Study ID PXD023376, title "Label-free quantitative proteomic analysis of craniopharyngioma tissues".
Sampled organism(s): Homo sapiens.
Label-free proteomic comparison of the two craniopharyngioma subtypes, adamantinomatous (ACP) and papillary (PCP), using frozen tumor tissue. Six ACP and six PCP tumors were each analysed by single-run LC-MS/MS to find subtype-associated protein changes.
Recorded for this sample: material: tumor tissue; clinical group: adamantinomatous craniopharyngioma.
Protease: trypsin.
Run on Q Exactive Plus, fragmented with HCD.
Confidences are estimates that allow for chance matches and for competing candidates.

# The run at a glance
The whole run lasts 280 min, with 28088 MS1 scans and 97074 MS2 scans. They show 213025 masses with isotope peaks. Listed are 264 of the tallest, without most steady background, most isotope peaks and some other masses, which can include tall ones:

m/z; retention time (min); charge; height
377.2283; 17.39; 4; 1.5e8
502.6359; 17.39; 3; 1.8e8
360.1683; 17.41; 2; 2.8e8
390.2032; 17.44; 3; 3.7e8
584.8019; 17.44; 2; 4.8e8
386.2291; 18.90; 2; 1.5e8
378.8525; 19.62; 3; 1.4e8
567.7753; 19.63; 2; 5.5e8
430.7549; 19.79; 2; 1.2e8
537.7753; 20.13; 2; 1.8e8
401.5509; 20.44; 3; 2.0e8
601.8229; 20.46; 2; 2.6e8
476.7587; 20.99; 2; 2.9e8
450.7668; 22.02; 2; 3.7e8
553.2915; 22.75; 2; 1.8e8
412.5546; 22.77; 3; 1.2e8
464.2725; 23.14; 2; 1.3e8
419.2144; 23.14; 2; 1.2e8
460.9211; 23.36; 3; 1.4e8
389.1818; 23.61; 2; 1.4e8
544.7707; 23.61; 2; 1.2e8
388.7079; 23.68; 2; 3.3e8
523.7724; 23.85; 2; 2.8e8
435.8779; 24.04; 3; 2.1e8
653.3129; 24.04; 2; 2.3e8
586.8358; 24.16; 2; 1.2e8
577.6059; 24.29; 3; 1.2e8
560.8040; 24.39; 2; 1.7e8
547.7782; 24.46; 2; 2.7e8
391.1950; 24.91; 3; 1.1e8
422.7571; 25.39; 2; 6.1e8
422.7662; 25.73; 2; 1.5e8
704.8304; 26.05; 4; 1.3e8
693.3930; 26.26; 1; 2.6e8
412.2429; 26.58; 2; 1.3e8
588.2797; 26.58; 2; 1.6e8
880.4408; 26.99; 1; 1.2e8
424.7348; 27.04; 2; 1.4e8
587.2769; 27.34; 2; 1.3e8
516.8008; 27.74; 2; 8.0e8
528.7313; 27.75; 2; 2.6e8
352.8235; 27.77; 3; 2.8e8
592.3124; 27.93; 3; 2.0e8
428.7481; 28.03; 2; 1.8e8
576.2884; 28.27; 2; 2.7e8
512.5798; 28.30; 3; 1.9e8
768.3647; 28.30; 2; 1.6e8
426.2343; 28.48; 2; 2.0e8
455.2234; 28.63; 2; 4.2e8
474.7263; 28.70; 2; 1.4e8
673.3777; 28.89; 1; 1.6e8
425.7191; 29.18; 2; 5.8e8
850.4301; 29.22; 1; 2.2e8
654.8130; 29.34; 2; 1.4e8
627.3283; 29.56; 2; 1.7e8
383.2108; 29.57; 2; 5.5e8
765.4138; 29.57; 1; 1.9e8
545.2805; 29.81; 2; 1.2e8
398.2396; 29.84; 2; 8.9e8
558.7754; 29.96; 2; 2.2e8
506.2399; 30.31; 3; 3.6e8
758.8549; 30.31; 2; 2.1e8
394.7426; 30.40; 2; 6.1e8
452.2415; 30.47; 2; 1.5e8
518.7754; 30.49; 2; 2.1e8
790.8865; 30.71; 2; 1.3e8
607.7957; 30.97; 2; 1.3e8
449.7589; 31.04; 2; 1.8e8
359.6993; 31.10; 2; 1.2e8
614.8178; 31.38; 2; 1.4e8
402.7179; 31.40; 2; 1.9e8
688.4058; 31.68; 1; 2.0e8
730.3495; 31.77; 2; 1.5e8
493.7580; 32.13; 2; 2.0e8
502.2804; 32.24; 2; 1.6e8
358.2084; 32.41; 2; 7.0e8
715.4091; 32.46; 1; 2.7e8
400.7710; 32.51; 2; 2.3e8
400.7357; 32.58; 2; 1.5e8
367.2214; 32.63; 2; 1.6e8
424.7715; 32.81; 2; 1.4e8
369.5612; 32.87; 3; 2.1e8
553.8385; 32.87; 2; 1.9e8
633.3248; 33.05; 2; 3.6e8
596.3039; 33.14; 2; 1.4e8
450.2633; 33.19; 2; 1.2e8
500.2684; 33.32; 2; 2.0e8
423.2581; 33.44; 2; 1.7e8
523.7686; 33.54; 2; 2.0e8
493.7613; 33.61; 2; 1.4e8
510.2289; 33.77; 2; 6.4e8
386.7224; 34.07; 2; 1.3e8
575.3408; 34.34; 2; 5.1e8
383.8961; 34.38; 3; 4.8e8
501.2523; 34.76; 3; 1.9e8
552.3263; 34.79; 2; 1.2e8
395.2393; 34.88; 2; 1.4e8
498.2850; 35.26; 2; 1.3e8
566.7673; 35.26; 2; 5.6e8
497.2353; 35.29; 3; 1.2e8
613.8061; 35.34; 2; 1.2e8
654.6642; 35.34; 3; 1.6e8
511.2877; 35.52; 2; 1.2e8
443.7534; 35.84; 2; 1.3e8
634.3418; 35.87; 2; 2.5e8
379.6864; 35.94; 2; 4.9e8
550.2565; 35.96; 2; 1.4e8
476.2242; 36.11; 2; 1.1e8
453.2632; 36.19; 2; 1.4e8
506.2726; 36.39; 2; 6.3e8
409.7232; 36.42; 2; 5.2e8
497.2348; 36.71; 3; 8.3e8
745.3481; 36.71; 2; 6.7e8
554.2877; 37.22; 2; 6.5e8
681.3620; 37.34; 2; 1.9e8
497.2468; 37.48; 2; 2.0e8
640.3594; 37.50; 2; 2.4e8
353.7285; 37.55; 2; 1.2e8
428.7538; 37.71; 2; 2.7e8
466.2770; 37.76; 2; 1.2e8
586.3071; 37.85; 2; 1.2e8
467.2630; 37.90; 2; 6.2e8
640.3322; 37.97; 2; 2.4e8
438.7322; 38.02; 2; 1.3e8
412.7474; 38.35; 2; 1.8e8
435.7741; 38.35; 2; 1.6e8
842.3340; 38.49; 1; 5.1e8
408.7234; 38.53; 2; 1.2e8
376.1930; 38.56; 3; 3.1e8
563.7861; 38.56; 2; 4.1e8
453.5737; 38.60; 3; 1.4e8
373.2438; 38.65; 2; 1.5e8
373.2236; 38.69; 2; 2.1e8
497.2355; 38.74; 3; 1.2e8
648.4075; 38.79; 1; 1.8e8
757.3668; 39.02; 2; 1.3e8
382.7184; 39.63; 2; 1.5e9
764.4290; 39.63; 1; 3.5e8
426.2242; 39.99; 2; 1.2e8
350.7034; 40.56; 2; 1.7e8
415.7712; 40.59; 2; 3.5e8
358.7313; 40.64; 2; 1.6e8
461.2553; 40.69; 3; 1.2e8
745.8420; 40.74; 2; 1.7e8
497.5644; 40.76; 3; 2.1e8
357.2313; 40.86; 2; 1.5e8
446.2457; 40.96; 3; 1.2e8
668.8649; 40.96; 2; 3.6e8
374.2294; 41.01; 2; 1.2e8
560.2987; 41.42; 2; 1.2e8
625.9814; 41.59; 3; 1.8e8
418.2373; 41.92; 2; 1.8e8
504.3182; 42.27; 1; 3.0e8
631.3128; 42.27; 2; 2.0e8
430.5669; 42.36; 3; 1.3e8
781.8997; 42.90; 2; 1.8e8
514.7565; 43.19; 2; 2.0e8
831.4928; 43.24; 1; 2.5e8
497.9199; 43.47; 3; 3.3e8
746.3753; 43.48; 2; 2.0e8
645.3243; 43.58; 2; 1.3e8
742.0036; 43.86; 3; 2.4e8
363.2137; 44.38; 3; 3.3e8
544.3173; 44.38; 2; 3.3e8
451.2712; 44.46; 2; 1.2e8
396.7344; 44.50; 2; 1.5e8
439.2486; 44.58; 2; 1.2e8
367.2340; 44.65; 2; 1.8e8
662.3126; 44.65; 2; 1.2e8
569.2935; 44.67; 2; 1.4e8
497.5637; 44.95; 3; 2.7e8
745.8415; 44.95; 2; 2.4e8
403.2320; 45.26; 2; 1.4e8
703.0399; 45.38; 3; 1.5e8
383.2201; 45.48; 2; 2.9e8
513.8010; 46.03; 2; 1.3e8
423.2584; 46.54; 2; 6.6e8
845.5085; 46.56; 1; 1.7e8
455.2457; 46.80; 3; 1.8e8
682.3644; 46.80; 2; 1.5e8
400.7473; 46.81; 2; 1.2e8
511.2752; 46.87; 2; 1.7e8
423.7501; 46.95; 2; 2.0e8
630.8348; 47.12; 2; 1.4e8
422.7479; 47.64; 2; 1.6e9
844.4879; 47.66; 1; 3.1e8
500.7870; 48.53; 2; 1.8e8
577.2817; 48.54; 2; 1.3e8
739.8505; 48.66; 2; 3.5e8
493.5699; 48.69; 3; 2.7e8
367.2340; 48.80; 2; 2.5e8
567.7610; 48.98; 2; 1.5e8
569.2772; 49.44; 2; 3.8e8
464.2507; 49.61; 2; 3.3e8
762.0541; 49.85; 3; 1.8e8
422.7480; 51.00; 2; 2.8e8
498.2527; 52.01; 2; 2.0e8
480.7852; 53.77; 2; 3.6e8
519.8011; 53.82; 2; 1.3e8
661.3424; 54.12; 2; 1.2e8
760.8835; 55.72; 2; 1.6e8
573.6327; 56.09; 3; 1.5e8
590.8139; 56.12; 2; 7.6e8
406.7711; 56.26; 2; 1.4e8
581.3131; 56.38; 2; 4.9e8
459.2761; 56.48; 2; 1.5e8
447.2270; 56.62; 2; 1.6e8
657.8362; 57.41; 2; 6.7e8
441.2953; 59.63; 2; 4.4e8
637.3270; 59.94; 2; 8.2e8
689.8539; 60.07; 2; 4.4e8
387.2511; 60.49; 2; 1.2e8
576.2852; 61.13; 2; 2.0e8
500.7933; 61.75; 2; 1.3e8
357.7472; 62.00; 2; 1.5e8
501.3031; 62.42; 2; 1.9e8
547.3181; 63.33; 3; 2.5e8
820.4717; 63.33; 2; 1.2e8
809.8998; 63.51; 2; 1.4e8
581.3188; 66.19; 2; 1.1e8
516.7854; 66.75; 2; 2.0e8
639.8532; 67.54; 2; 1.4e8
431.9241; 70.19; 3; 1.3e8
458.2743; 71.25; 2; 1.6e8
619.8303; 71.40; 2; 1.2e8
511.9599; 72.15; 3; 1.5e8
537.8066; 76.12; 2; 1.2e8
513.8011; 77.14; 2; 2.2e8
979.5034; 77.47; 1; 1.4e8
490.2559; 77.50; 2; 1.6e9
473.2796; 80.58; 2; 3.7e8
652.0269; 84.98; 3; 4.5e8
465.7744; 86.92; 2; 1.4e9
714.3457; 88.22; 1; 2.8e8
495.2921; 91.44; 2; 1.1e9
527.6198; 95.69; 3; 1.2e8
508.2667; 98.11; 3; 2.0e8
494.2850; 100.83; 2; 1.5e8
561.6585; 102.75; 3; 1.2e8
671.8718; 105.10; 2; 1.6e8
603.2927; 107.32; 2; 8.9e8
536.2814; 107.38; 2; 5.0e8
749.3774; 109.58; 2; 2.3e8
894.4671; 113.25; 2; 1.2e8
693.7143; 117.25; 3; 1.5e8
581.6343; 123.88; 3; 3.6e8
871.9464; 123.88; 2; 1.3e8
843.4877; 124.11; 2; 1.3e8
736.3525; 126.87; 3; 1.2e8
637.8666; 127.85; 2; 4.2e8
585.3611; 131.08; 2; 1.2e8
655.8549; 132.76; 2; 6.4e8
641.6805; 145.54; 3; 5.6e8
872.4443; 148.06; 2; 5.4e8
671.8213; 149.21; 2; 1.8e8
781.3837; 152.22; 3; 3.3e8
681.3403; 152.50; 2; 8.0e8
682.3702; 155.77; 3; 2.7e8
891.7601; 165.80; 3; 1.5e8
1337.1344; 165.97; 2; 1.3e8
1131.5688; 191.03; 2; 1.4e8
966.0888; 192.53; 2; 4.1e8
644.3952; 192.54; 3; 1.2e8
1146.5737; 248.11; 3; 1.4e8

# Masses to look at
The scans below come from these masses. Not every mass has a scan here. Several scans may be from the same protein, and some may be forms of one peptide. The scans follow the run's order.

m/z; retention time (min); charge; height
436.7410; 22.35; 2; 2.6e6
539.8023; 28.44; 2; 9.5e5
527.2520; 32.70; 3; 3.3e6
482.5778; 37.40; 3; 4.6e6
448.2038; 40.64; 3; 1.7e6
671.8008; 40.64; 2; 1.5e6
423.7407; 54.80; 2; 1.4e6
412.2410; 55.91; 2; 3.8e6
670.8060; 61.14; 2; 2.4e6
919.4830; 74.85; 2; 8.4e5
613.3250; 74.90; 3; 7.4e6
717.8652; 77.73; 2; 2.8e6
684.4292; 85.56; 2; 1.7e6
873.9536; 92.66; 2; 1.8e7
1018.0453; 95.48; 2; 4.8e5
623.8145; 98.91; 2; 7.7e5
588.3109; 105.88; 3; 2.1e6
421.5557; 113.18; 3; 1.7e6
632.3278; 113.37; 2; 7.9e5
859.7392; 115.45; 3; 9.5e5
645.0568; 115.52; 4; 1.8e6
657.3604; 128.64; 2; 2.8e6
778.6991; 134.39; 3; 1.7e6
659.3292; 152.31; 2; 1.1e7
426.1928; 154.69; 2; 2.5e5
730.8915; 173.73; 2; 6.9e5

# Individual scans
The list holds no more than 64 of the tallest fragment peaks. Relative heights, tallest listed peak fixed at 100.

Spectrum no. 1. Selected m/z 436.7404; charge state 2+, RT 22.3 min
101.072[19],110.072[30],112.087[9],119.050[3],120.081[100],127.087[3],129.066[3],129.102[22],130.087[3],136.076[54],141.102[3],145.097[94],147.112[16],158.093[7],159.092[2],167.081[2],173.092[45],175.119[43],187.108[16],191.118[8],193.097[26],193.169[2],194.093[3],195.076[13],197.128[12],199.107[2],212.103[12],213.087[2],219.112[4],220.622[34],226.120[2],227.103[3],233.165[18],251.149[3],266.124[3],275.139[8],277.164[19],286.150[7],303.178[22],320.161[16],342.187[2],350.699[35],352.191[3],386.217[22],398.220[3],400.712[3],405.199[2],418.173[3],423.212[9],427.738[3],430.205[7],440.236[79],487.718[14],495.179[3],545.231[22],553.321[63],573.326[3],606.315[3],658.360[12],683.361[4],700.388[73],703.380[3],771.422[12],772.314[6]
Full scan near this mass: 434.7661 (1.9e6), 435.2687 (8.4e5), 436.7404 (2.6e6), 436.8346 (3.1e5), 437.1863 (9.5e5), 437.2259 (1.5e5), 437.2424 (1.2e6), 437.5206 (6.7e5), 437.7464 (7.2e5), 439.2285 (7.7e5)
Best candidate: TAFLHQR (prob. 0.99)
Marked peaks: 175.119 = y1, 303.178 = y2, 440.236 = y3, 553.321 = y4, 277.164 = y4^2, 700.388 = y5, 350.699 = y5^2, 771.422 = y6, 386.217 = y6^2, 173.092 = b2, 320.161 = b3, 158.093 = y1-NH3, 286.150 = y2-NH3, 423.212 = y3-NH3, 683.361 = y5-NH3, 342.187 = y5-NH3^2, 145.097 = a2, 427.738 = prec-H2O^2, 191.118 = internal-AF-CO, 219.112 = internal-AF, 251.149 = internal-LH, 266.124 = internal-HQ, 398.220 = internal-FLH, 101.072 = imm(Q), 110.072 = imm(H), 112.087 = imm(R-NH3), 120.081 = imm(F)

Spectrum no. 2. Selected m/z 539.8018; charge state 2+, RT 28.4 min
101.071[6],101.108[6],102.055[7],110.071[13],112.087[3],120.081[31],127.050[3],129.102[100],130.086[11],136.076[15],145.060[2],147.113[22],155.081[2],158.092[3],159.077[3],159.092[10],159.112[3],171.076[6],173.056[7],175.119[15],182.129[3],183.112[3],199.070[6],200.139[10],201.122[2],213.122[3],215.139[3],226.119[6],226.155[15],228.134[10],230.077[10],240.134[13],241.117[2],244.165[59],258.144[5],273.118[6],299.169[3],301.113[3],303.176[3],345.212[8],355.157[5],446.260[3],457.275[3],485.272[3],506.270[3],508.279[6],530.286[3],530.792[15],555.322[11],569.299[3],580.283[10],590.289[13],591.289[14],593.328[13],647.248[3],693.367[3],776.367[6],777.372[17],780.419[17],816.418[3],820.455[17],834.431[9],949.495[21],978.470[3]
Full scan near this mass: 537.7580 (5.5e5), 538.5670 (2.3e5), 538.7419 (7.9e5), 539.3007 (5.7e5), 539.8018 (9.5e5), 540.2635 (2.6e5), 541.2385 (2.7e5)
Best candidate: KENIFTTPK with an M+1 precursor (prob. 0.99)
Marked peaks: 147.113 = y1, 244.165 = y2, 345.212 = y3, 446.260 = y4, 593.328 = y5, 820.455 = y7, 949.495 = y8, 258.144 = b2, 485.272 = b4, 834.431 = b7, 129.102 = y1-H2O, 130.086 = y1-NH3, 226.155 = y2-H2O, 240.134 = b2-H2O, 241.117 = b2-NH3, 355.157 = b3-NH3, 816.418 = b7-H2O, 101.108 = a1, 457.275 = a4, 530.792 = prec-NH3^2, 102.055 = imm(E), 120.081 = imm(F)

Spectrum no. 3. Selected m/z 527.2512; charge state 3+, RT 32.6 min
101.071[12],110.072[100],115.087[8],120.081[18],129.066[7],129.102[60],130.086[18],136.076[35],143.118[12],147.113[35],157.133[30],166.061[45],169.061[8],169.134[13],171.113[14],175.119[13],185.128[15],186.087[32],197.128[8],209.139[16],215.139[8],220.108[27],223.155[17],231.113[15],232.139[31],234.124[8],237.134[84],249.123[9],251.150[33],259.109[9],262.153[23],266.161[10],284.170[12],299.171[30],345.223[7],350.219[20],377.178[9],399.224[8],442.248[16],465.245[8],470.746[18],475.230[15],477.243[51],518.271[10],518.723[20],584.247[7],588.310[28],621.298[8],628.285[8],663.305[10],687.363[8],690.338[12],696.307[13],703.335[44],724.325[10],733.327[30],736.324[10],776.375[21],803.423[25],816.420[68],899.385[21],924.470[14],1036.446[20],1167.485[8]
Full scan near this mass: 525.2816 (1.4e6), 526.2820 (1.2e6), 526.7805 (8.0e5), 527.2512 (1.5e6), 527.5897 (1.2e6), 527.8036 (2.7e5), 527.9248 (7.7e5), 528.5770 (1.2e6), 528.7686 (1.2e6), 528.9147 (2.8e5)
Best candidate: IGQLMHYDYSSHK with an M+1 precursor (prob. 0.99)
Marked peaks: 147.113 = y1, 284.170 = y2, 621.298 = y5, 736.324 = y6, 899.385 = y7, 1036.446 = y8, 518.723 = y8^2, 1167.485 = y9, 584.247 = y9^2, 733.327 = y12^2, 171.113 = b2, 299.171 = b3, 129.102 = y1-H2O, 130.086 = y1-NH3, 266.161 = y2-H2O, 696.307 = y11-NH3^2, 724.325 = y12-H2O^2, 143.118 = a2, 101.071 = imm(Q), 110.072 = imm(H), 136.076 = imm(Y)

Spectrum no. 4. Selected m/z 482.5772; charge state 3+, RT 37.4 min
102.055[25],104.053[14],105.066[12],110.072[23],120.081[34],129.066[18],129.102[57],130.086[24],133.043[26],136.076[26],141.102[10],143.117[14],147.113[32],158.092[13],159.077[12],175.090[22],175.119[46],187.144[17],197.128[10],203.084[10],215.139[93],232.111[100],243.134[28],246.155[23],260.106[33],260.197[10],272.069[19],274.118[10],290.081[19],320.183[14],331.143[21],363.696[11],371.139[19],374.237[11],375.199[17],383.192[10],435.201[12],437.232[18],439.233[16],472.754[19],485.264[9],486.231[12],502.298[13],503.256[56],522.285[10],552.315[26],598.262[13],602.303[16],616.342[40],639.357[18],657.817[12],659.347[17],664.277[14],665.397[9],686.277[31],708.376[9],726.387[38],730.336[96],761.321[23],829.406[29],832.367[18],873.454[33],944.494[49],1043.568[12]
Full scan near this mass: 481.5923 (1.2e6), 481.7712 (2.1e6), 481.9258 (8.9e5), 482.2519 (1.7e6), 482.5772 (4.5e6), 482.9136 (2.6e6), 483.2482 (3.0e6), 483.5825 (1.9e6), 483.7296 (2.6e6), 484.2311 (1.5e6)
Best candidate: LEC[+57.0215]VAFSHQNLK (prob. 0.99)
Marked peaks: 147.113 = y1, 260.197 = y2, 374.237 = y3, 502.298 = y4, 639.357 = y5, 320.183 = y5^2, 726.387 = y6, 363.696 = y6^2, 873.454 = y7, 437.232 = y7^2, 944.494 = y8, 472.754 = y8^2, 1043.568 = y9, 522.285 = y9^2, 602.303 = y10^2, 243.134 = b2, 129.102 = y1-H2O, 130.086 = y1-NH3, 708.376 = y6-H2O, 657.817 = y11-H2O^2, 215.139 = a2, 331.143 = internal-C[+57.0215]VA, 102.055 = imm(E), 110.072 = imm(H), 120.081 = imm(F), 133.043 = imm(C(cam))

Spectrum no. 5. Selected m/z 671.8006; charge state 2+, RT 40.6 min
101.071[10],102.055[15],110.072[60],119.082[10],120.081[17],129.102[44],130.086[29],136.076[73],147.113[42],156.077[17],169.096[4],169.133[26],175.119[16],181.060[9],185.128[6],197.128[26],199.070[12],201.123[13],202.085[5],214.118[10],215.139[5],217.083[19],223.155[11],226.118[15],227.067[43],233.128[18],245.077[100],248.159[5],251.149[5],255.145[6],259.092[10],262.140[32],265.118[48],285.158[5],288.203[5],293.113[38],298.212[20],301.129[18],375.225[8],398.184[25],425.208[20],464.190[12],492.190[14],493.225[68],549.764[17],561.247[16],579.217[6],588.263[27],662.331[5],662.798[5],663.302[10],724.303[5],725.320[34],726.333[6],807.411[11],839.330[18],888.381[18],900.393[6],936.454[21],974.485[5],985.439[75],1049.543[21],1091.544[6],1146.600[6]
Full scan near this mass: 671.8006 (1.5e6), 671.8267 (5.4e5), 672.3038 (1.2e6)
Best candidate: EDLPYHYYDK (prob. 0.99)
Marked peaks: 147.113 = y1, 262.140 = y2, 425.208 = y3, 588.263 = y4, 725.320 = y5, 888.381 = y6, 985.439 = y7, 493.225 = y7^2, 549.764 = y8^2, 245.077 = b2, 129.102 = y1-H2O, 130.086 = y1-NH3, 227.067 = b2-H2O, 900.393 = b7-H2O, 102.055 = a1, 217.083 = a2, 662.798 = prec-H2O^2, 301.129 = internal-YH, 398.184 = internal-PYH, 464.190 = internal-YHY, 561.247 = internal-PYHY, 579.217 = internal-HYYD, 724.303 = internal-PYHYY, 839.330 = internal-PYHYYD, 110.072 = imm(H), 136.076 = imm(Y)

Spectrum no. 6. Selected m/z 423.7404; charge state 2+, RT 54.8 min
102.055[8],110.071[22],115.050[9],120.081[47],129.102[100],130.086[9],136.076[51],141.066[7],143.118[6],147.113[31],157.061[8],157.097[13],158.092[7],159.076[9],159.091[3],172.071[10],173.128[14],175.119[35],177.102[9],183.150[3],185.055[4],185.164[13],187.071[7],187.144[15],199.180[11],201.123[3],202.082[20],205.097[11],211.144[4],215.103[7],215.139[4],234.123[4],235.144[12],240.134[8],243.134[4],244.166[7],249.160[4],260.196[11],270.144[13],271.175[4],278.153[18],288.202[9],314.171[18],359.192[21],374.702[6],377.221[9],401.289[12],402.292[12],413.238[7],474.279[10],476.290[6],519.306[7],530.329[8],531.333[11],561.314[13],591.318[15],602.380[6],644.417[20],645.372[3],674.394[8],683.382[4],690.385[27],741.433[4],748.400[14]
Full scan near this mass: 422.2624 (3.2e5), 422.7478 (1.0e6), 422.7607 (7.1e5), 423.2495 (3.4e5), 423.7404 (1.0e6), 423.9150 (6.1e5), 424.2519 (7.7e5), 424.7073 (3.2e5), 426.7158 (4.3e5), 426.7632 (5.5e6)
Best candidate: GVVDVVMK (prob. 0.99)
Marked peaks: 147.113 = y1, 278.153 = y2, 377.221 = y3, 476.290 = y4, 591.318 = y5, 690.385 = y6, 157.097 = b2, 130.086 = y1-NH3, 129.102 = a2, 314.171 = internal-VVD, 413.238 = internal-VVDV

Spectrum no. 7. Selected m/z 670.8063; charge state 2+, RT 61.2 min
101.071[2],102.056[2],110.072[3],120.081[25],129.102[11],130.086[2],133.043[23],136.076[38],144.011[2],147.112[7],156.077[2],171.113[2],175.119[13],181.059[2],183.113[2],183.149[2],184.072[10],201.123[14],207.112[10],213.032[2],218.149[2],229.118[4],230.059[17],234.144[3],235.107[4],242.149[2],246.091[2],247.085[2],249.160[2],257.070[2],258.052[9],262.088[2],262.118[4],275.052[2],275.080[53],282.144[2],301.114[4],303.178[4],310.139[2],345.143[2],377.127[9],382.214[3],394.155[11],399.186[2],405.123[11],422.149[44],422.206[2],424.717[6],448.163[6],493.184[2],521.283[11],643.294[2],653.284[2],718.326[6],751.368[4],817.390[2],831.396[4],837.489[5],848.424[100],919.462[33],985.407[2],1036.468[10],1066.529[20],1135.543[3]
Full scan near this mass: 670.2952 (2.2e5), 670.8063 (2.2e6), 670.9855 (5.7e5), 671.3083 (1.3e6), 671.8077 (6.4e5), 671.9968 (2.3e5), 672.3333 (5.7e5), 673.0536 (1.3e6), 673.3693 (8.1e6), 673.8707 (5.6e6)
Best candidate: C[+57.0215]NFAPTEAFQR (prob. 0.99)
Marked peaks: 175.119 = y1, 303.178 = y2, 521.283 = y4, 751.368 = y6, 848.424 = y7, 424.717 = y7^2, 919.462 = y8, 1066.529 = y9, 275.080 = b2, 422.149 = b3, 493.184 = b4, 831.396 = y7-NH3, 257.070 = b2-H2O, 258.052 = b2-NH3, 405.123 = b3-NH3, 133.043 = a1, 247.085 = a2, 394.155 = a3, 262.118 = internal-NF, 399.186 = internal-APTE, 101.071 = imm(Q), 102.056 = imm(E), 120.081 = imm(F)

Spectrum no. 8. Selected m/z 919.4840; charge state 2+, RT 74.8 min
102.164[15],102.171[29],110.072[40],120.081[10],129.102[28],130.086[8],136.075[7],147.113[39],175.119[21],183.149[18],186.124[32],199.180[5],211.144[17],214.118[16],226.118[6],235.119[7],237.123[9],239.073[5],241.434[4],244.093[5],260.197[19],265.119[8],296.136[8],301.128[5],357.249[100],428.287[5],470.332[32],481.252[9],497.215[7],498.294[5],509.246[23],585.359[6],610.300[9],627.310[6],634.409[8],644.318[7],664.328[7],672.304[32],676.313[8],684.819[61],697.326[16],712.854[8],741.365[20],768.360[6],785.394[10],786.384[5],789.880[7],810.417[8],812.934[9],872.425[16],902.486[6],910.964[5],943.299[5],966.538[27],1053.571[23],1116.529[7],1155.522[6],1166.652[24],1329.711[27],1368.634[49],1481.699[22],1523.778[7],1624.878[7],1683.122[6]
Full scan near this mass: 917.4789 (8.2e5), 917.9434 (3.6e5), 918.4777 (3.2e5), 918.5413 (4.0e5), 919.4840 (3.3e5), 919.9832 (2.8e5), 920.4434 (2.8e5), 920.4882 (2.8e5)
Best candidate: NVTGHYISPFHDIPLK (prob. 0.99)
Marked peaks: 147.113 = y1, 260.197 = y2, 357.249 = y3, 470.332 = y4, 585.359 = y5, 966.538 = y8, 1053.571 = y9, 1166.652 = y10, 1329.711 = y11, 1523.778 = y13, 812.934 = y14^2, 214.118 = b2, 509.246 = b5, 672.304 = b6, 785.394 = b7, 872.425 = b8, 1116.529 = b10, 627.310 = b11^2, 1368.634 = b12, 684.819 = b12^2, 1481.699 = b13, 741.365 = b13^2, 789.880 = b14^2, 129.102 = y1-H2O, 130.086 = y1-NH3, 768.360 = b7-NH3, 676.313 = b12-NH3^2, 186.124 = a2, 481.252 = a5, 644.318 = a6, 910.964 = prec-NH3^2, 183.149 = internal-IP-CO, 211.144 = internal-IP, 296.136 = internal-TGH, 301.128 = internal-HY, 497.215 = internal-PFHD, 610.300 = internal-PFHDI, 110.072 = imm(H), 120.081 = imm(F), 136.075 = imm(Y)

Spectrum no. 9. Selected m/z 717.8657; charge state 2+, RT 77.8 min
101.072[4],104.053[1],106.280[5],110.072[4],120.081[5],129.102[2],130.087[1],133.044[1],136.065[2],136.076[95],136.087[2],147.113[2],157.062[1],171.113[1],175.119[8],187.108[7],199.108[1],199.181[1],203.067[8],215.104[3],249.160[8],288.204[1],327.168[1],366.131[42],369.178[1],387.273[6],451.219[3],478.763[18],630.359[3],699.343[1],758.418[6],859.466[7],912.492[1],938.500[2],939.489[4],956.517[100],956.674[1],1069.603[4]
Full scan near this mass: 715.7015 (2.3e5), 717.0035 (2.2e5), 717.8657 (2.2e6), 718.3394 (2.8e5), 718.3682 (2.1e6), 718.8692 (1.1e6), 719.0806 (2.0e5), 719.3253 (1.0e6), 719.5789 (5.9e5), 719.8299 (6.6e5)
Best candidate: SDYIPTQQDVLR (prob. 0.99)
Marked peaks: 175.119 = y1, 288.204 = y2, 387.273 = y3, 630.359 = y5, 758.418 = y6, 859.466 = y7, 956.517 = y8, 478.763 = y8^2, 1069.603 = y9, 203.067 = b2, 366.131 = b3, 938.500 = y8-H2O, 939.489 = y8-NH3, 171.113 = internal-PT-CO, 187.108 = internal-DV-CO, 199.108 = internal-PT, 215.104 = internal-DV, 327.168 = internal-PTQ, 101.072 = imm(Q), 136.076 = imm(Y)

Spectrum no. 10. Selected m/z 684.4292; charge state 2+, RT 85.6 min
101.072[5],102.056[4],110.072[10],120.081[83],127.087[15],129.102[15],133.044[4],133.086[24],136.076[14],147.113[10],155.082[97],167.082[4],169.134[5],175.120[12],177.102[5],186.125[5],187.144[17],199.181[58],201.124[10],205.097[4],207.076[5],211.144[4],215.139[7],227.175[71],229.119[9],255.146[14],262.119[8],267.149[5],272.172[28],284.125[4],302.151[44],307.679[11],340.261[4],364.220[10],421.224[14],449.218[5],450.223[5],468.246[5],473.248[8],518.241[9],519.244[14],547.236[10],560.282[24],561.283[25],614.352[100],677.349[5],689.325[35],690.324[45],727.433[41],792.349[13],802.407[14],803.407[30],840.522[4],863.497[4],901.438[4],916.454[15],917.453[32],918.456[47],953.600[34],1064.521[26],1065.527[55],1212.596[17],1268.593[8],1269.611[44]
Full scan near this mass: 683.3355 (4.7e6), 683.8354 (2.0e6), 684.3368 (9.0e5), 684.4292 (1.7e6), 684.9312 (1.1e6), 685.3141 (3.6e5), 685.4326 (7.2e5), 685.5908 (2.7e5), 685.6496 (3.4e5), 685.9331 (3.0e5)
Best candidate: no confident match

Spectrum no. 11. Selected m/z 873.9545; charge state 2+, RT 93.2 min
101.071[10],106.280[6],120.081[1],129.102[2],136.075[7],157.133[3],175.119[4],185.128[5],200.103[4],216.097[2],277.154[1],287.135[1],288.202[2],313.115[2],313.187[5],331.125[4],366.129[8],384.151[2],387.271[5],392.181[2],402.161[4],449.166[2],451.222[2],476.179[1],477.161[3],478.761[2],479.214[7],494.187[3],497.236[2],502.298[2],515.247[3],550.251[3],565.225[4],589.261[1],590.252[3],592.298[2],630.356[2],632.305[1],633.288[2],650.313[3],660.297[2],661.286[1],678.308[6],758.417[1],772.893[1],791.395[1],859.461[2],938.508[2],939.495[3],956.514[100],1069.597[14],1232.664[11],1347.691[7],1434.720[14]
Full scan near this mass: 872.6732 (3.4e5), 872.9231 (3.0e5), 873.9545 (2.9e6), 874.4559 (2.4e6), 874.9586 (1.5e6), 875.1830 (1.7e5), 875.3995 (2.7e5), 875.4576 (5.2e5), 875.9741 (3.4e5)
Compared with scan 9, the neutral mass is about 312.18 Da heavier. Recurring here: scan 9's y2, y3, y5, y6, y7, y8, y8^2 and y9. Shifted by that mass: scan 9's b2 to 515.247 (b5 here), b3 to 678.308 (b6 here).
Best candidate: IAQSDYIPTQQDVLR (prob. 0.99)
Marked peaks: 175.119 = y1, 288.202 = y2, 387.271 = y3, 502.298 = y4, 630.356 = y5, 758.417 = y6, 859.461 = y7, 956.514 = y8, 478.761 = y8^2, 1069.597 = y9, 1232.664 = y10, 1347.691 = y11, 1434.720 = y12, 185.128 = b2, 313.187 = b3, 515.247 = b5, 678.308 = b6, 791.395 = b7, 938.508 = y8-H2O, 939.495 = y8-NH3, 772.893 = y13-H2O^2, 497.236 = b5-H2O, 660.297 = b6-H2O, 661.286 = b6-NH3, 157.133 = a2, 650.313 = a6, 200.103 = internal-AQ, 216.097 = internal-QS, 277.154 = internal-YI, 287.135 = internal-AQS, 313.115 = internal-QSD-H2O, 331.125 = internal-QSD, 366.129 = internal-SDY, 392.181 = internal-DYI, 402.161 = internal-AQSD, 479.214 = internal-SDYI, 494.187 = internal-QSDY, 101.071 = imm(Q), 136.075 = imm(Y)

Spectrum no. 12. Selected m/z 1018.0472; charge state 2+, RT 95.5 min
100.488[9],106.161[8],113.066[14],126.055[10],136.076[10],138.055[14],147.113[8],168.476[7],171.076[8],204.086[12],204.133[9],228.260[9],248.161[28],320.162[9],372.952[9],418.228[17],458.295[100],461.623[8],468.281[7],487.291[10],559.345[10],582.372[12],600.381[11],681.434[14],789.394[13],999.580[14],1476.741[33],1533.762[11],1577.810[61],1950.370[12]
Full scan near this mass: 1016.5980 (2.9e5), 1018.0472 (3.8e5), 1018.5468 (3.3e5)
Best candidate: LREQYGLGPYEAVTPLTK (prob. 0.60)
Marked peaks: 147.113 = y1, 248.161 = y2, 458.295 = y4, 559.345 = y5, 1476.741 = b13, 1577.810 = b14, 789.394 = b14^2, 136.076 = imm(Y)

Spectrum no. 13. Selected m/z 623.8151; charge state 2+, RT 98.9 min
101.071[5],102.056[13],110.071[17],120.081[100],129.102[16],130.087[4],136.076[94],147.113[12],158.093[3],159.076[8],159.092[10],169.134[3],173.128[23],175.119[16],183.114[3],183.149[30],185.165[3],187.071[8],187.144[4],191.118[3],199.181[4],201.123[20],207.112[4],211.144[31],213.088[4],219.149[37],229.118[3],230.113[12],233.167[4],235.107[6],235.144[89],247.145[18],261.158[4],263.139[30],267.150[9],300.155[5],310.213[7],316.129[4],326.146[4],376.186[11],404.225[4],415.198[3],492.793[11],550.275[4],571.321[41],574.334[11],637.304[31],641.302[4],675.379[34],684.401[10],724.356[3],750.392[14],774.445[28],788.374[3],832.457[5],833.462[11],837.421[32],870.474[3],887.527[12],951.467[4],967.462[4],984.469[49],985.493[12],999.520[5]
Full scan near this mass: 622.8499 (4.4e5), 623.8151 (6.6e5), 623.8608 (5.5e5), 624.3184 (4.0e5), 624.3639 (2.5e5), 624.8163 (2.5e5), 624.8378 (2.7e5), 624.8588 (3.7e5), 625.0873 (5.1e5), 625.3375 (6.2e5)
Best candidate: YVFSISNNFR (prob. 0.99)
Marked peaks: 175.119 = y1, 550.275 = y4, 637.304 = y5, 750.392 = y6, 837.421 = y7, 263.139 = b2, 158.093 = y1-NH3, 967.462 = y8-NH3, 235.144 = a2, 173.128 = internal-SI-CO, 183.114 = internal-SI-H2O, 201.123 = internal-SI, 207.112 = internal-FS-CO, 219.149 = internal-VF-CO, 235.107 = internal-FS, 247.145 = internal-VF, 120.081 = imm(F), 136.076 = imm(Y)

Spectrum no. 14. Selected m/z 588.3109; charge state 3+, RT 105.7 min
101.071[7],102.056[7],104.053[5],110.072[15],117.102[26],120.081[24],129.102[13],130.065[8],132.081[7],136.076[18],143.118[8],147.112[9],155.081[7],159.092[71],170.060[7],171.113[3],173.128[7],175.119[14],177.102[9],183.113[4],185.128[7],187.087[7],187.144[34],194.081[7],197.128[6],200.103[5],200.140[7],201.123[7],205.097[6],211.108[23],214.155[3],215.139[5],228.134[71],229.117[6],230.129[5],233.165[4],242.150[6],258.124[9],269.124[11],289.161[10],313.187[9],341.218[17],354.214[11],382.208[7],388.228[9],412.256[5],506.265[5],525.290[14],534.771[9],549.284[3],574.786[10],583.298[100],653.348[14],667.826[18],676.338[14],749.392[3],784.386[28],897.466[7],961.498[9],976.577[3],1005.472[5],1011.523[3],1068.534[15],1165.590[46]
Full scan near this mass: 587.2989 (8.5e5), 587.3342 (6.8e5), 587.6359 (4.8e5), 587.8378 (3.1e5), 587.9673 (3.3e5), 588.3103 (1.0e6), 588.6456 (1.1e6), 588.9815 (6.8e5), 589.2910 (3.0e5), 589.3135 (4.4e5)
Best candidate: VQLAWPGNIMQHVNR (prob. 0.99)
Marked peaks: 175.119 = y1, 289.161 = y2, 388.228 = y3, 525.290 = y4, 653.348 = y5, 784.386 = y6, 897.466 = y7, 1011.523 = y8, 506.265 = y8^2, 1068.534 = y9, 534.771 = y9^2, 1165.590 = y10, 583.298 = y10^2, 676.338 = y11^2, 228.134 = b2, 341.218 = b3, 412.256 = b4, 574.786 = y10-NH3^2, 667.826 = y11-NH3^2, 211.108 = b2-NH3, 200.140 = a2, 155.081 = internal-PG, 185.128 = internal-LA, 214.155 = internal-QL-CO, 230.129 = internal-AW-CO, 242.150 = internal-QL, 258.124 = internal-AW, 269.124 = internal-PGN, 313.187 = internal-QLA, 382.208 = internal-PGNI, 101.071 = imm(Q), 104.053 = imm(M), 110.072 = imm(H), 159.092 = imm(W)

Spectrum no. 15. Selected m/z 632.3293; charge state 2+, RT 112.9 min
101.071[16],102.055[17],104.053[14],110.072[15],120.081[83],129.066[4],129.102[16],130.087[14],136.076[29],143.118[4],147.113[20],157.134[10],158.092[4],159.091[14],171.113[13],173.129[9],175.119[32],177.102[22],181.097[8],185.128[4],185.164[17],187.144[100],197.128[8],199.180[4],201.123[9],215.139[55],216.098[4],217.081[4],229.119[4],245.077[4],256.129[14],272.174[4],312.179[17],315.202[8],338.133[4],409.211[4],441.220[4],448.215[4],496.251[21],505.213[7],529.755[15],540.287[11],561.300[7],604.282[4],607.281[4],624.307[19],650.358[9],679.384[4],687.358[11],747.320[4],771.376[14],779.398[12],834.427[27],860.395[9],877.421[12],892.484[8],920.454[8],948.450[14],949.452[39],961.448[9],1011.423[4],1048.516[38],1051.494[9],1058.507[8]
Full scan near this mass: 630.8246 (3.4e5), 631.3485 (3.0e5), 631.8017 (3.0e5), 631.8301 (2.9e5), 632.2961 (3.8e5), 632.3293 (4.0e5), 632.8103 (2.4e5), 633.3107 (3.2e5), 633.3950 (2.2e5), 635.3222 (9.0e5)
Best candidate: TLVDFFVEHR with an M+1 precursor (prob. 0.99)
Marked peaks: 175.119 = y1, 312.179 = y2, 441.220 = y3, 540.287 = y4, 687.358 = y5, 834.427 = y6, 949.452 = y7, 1048.516 = y8, 215.139 = b2, 158.092 = y1-NH3, 197.128 = b2-H2O, 187.144 = a2, 201.123 = internal-VE-CO, 229.119 = internal-VE, 102.055 = imm(E), 110.072 = imm(H), 120.081 = imm(F)

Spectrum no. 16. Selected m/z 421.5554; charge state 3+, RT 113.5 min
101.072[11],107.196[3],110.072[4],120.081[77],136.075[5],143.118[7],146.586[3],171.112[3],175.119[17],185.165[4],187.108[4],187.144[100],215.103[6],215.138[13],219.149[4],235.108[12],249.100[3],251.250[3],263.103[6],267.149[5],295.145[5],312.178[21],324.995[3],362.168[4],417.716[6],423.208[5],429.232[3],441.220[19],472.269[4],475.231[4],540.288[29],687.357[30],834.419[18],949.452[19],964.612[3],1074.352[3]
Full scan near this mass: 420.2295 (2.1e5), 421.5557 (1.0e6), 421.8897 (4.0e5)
Best candidate: TLVDFFVEHR (prob. 0.99)
Marked peaks: 175.119 = y1, 312.178 = y2, 441.220 = y3, 540.288 = y4, 687.357 = y5, 834.419 = y6, 417.716 = y6^2, 949.452 = y7, 475.231 = y7^2, 215.138 = b2, 429.232 = b4, 423.208 = y3-H2O, 187.144 = a2, 187.108 = internal-VD-CO, 215.103 = internal-VD, 235.108 = internal-DF-CO, 263.103 = internal-DF, 267.149 = internal-FF-CO, 295.145 = internal-FF, 362.168 = internal-VDF, 110.072 = imm(H), 120.081 = imm(F)

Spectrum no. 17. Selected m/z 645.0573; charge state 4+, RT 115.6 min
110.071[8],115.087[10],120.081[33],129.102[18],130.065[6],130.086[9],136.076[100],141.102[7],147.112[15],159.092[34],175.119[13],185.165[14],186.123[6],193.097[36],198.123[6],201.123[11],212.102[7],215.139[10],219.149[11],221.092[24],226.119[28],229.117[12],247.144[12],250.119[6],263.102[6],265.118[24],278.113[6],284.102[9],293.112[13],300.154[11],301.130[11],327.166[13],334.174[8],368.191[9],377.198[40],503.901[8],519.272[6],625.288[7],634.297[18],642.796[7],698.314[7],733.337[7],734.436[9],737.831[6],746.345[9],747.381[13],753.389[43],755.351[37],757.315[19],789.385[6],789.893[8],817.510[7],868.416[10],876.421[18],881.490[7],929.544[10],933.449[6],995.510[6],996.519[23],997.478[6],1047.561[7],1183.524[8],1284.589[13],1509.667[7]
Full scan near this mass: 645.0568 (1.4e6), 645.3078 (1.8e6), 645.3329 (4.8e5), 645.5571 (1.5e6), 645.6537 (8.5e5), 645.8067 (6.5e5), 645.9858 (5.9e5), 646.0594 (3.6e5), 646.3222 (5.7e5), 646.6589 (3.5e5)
Best candidate: GYIWNYGTLPQTWEDPHEKDK (prob. 0.99)
Marked peaks: 147.112 = y1, 519.272 = y4, 753.389 = y6, 377.198 = y6^2, 868.416 = y7, 1183.524 = y9, 1284.589 = y10, 642.796 = y10^2, 755.351 = y12^2, 503.901 = y12^3, 221.092 = b2, 334.174 = b3, 634.297 = b5, 129.102 = y1-H2O, 130.086 = y1-NH3, 368.191 = y6-H2O^2, 698.314 = y11-NH3^2, 746.345 = y12-H2O^2, 193.097 = a2, 198.123 = internal-PQ-CO, 215.139 = internal-TL, 226.119 = internal-PQ, 250.119 = internal-NY-CO, 278.113 = internal-NY, 301.130 = internal-WN, 327.166 = internal-PQT, 757.315 = internal-PQTWED, 110.071 = imm(H), 136.076 = imm(Y), 159.092 = imm(W)

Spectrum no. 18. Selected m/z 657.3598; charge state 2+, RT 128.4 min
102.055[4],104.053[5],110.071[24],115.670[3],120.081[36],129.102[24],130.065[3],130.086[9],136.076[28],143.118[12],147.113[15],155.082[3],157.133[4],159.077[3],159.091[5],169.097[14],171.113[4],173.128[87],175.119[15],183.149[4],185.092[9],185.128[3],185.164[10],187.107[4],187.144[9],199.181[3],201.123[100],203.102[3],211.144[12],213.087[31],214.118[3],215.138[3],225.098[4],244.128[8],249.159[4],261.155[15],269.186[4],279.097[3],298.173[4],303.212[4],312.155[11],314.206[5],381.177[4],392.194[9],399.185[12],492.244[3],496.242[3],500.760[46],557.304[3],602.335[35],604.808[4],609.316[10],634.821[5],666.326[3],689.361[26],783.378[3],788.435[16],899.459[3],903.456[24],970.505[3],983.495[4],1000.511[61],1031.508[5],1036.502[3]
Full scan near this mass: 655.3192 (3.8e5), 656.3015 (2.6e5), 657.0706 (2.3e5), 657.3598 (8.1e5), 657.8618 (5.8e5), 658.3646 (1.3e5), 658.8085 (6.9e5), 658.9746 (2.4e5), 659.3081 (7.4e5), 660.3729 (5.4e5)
Best candidate: SLLPDVSPIMNK (prob. 0.99)
Marked peaks: 147.113 = y1, 261.155 = y2, 392.194 = y3, 602.335 = y5, 689.361 = y6, 788.435 = y7, 903.456 = y8, 1000.511 = y9, 500.760 = y9^2, 557.304 = y10^2, 201.123 = b2, 314.206 = b3, 129.102 = y1-H2O, 130.086 = y1-NH3, 244.128 = y2-NH3, 983.495 = y9-NH3, 492.244 = y9-NH3^2, 173.128 = a2, 169.097 = internal-VS-H2O, 183.149 = internal-LP-CO, 185.092 = internal-SP, 187.107 = internal-VS, 211.144 = internal-LP, 213.087 = internal-PD, 312.155 = internal-PDV, 399.185 = internal-PDVS, 496.242 = internal-PDVSP, 104.053 = imm(M)

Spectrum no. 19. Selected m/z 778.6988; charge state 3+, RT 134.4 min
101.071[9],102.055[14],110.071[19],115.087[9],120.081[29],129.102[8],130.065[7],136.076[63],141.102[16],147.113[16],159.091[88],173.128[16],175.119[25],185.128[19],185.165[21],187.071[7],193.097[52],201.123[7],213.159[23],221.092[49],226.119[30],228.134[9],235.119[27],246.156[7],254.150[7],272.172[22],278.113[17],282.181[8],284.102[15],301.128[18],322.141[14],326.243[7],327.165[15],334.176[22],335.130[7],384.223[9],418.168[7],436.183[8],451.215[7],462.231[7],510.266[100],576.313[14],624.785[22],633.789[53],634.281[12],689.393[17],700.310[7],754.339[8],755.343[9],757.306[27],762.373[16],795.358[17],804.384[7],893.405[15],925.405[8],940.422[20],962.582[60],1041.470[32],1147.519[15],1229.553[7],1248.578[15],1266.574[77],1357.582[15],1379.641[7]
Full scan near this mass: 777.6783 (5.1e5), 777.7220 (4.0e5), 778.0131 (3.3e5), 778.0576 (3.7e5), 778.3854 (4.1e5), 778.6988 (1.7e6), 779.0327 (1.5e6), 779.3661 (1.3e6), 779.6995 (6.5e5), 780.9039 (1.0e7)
Relative to scan 17, this peptide measures about 243.13 Da lighter. Shared peaks include scan 17's b2, b3 and y1. Shifted by that mass, divided by the ion's charge: scan 17's y6 to 510.266 (y4 here), y10 to 1041.470 (y8 here), y12^2 to 633.789 (y10^2 here).
Best candidate: GYIWNYGTLPQTWEDPHEK (prob. 0.99)
Marked peaks: 147.113 = y1, 510.266 = y4, 754.339 = y6, 940.422 = y7, 1041.470 = y8, 1266.574 = y10, 633.789 = y10^2, 1379.641 = y11, 221.092 = b2, 334.176 = b3, 129.102 = y1-H2O, 1248.578 = y10-H2O, 624.785 = y10-H2O^2, 193.097 = a2, 226.119 = internal-PQ, 235.119 = internal-PH, 278.113 = internal-NY, 301.128 = internal-WN, 322.141 = internal-YGT, 327.165 = internal-PQT, 436.183 = internal-NYGT, 101.071 = imm(Q), 102.055 = imm(E), 110.071 = imm(H), 136.076 = imm(Y), 159.091 = imm(W)

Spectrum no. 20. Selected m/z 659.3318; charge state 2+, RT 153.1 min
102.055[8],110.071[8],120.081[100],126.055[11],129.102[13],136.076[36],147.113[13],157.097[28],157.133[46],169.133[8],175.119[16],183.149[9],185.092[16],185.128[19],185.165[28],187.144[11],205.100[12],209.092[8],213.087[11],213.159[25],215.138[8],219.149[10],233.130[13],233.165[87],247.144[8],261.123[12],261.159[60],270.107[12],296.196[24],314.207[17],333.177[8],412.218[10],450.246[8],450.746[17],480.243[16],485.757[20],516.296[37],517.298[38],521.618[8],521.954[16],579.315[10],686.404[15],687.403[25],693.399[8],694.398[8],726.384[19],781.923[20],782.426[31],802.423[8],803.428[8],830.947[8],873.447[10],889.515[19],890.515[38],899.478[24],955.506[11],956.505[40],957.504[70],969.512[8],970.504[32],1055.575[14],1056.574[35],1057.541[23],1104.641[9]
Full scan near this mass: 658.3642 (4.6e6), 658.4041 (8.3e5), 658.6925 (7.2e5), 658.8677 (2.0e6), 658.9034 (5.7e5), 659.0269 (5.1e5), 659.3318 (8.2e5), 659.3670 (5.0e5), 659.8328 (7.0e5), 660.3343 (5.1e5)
Best candidate: YPSPFFVFGEK (prob. 0.99)
Marked peaks: 147.113 = y1, 333.177 = y3, 480.243 = y4, 579.315 = y5, 726.384 = y6, 873.447 = y7, 970.504 = y8, 485.757 = y8^2, 1057.541 = y9, 261.123 = b2, 129.102 = y1-H2O, 233.130 = a2, 102.055 = imm(E), 120.081 = imm(F), 136.076 = imm(Y)

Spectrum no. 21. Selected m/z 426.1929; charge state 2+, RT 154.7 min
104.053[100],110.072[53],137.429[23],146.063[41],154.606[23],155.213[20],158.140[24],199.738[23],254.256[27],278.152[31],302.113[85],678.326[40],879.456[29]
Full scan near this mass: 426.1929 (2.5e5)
Best candidate: no confident match

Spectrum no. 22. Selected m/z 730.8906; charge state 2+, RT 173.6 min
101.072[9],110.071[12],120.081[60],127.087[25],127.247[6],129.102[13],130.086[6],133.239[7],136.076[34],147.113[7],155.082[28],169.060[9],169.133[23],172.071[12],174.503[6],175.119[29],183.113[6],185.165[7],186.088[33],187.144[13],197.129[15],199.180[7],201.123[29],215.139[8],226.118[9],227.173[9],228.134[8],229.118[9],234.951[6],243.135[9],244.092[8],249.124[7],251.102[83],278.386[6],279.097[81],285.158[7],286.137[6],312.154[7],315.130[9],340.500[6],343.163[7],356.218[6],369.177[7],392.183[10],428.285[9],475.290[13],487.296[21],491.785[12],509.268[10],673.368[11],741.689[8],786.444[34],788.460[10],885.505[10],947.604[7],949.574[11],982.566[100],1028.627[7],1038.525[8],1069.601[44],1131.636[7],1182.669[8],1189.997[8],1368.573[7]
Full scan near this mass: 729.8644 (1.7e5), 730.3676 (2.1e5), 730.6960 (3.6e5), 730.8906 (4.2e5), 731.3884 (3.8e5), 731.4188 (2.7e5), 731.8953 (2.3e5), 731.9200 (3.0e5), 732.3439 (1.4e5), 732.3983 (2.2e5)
Best candidate: DYLSPVLADLAQR (prob. 0.99)
Marked peaks: 175.119 = y1, 487.296 = y4, 673.368 = y6, 786.444 = y7, 885.505 = y8, 982.566 = y9, 491.785 = y9^2, 1069.601 = y10, 1182.669 = y11, 279.097 = b2, 392.183 = b3, 251.102 = a2, 169.133 = internal-PV-CO, 183.113 = internal-LS-H2O, 197.129 = internal-PV, 201.123 = internal-LS, 229.118 = internal-DL, 101.072 = imm(Q), 136.076 = imm(Y)

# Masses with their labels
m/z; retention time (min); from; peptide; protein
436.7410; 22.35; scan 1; TAFLHQR; ST8SIA3
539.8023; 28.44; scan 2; KENIFTTPK with an M+1 precursor; ST8SIA3
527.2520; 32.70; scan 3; IGQLMHYDYSSHK with an M+1 precursor; ST8SIA3
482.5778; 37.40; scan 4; LEC[+57.0215]VAFSHQNLK; FNDC3A
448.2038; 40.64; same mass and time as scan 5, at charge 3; EDLPYHYYDK; ST8SIA3
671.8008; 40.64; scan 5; EDLPYHYYDK; ST8SIA3
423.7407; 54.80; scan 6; GVVDVVMK; GFM2
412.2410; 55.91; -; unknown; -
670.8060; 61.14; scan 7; C[+57.0215]NFAPTEAFQR; ST8SIA3
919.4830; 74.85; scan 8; NVTGHYISPFHDIPLK; PPA2
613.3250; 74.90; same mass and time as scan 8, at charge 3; NVTGHYISPFHDIPLK; PPA2
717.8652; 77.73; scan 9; SDYIPTQQDVLR; GNAI2
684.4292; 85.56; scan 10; unknown; -
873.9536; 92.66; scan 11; IAQSDYIPTQQDVLR; GNAI2
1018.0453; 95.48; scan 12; LREQYGLGPYEAVTPLTK (uncertain); TP53BP1, if the peptide is right
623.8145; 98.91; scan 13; YVFSISNNFR; ST8SIA3
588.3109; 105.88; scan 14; VQLAWPGNIMQHVNR; ST8SIA3
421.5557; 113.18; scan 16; TLVDFFVEHR; ST8SIA3
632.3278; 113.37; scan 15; TLVDFFVEHR with an M+1 precursor; ST8SIA3
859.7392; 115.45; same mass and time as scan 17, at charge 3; GYIWNYGTLPQTWEDPHEKDK; PPA2
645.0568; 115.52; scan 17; GYIWNYGTLPQTWEDPHEKDK; PPA2
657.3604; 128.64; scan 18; SLLPDVSPIMNK; ST8SIA3
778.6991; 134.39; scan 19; GYIWNYGTLPQTWEDPHEK; PPA2
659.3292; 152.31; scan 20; YPSPFFVFGEK; DHX9
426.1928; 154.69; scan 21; unknown; -
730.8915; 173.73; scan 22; DYLSPVLADLAQR; GFM2

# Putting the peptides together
- Scans 1, 2, 3, 5, 7, 13, 14, 15, 16 and 18: 9 peptides of Alpha-N-acetylneuraminate alpha-2,8-sialyltransferase ST8SIA3 (ST8SIA3, O43173). These scans cover residues 35-43, 95-101, 123-157, 189-199, 259-268, 273-287 and 332-341 of its 380 residues.
- Scans 6 and 22: 2 peptides of Ribosome-releasing factor 2, mitochondrial (GFM2, Q969S9). These scans cover residues 234-241 and 699-711 of its 779 residues.
- Scans 8, 17 and 19: 3 peptides of Inorganic pyrophosphatase 2, mitochondrial (PPA2, Q9H2U2). These scans cover residues 54-69 and 137-157 of its 334 residues.
- Scans 9 and 11: 2 peptides of Guanine nucleotide-binding protein G(i) subunit alpha-2 (GNAI2, P04899). These scans cover residues 163-177 of its 355 residues.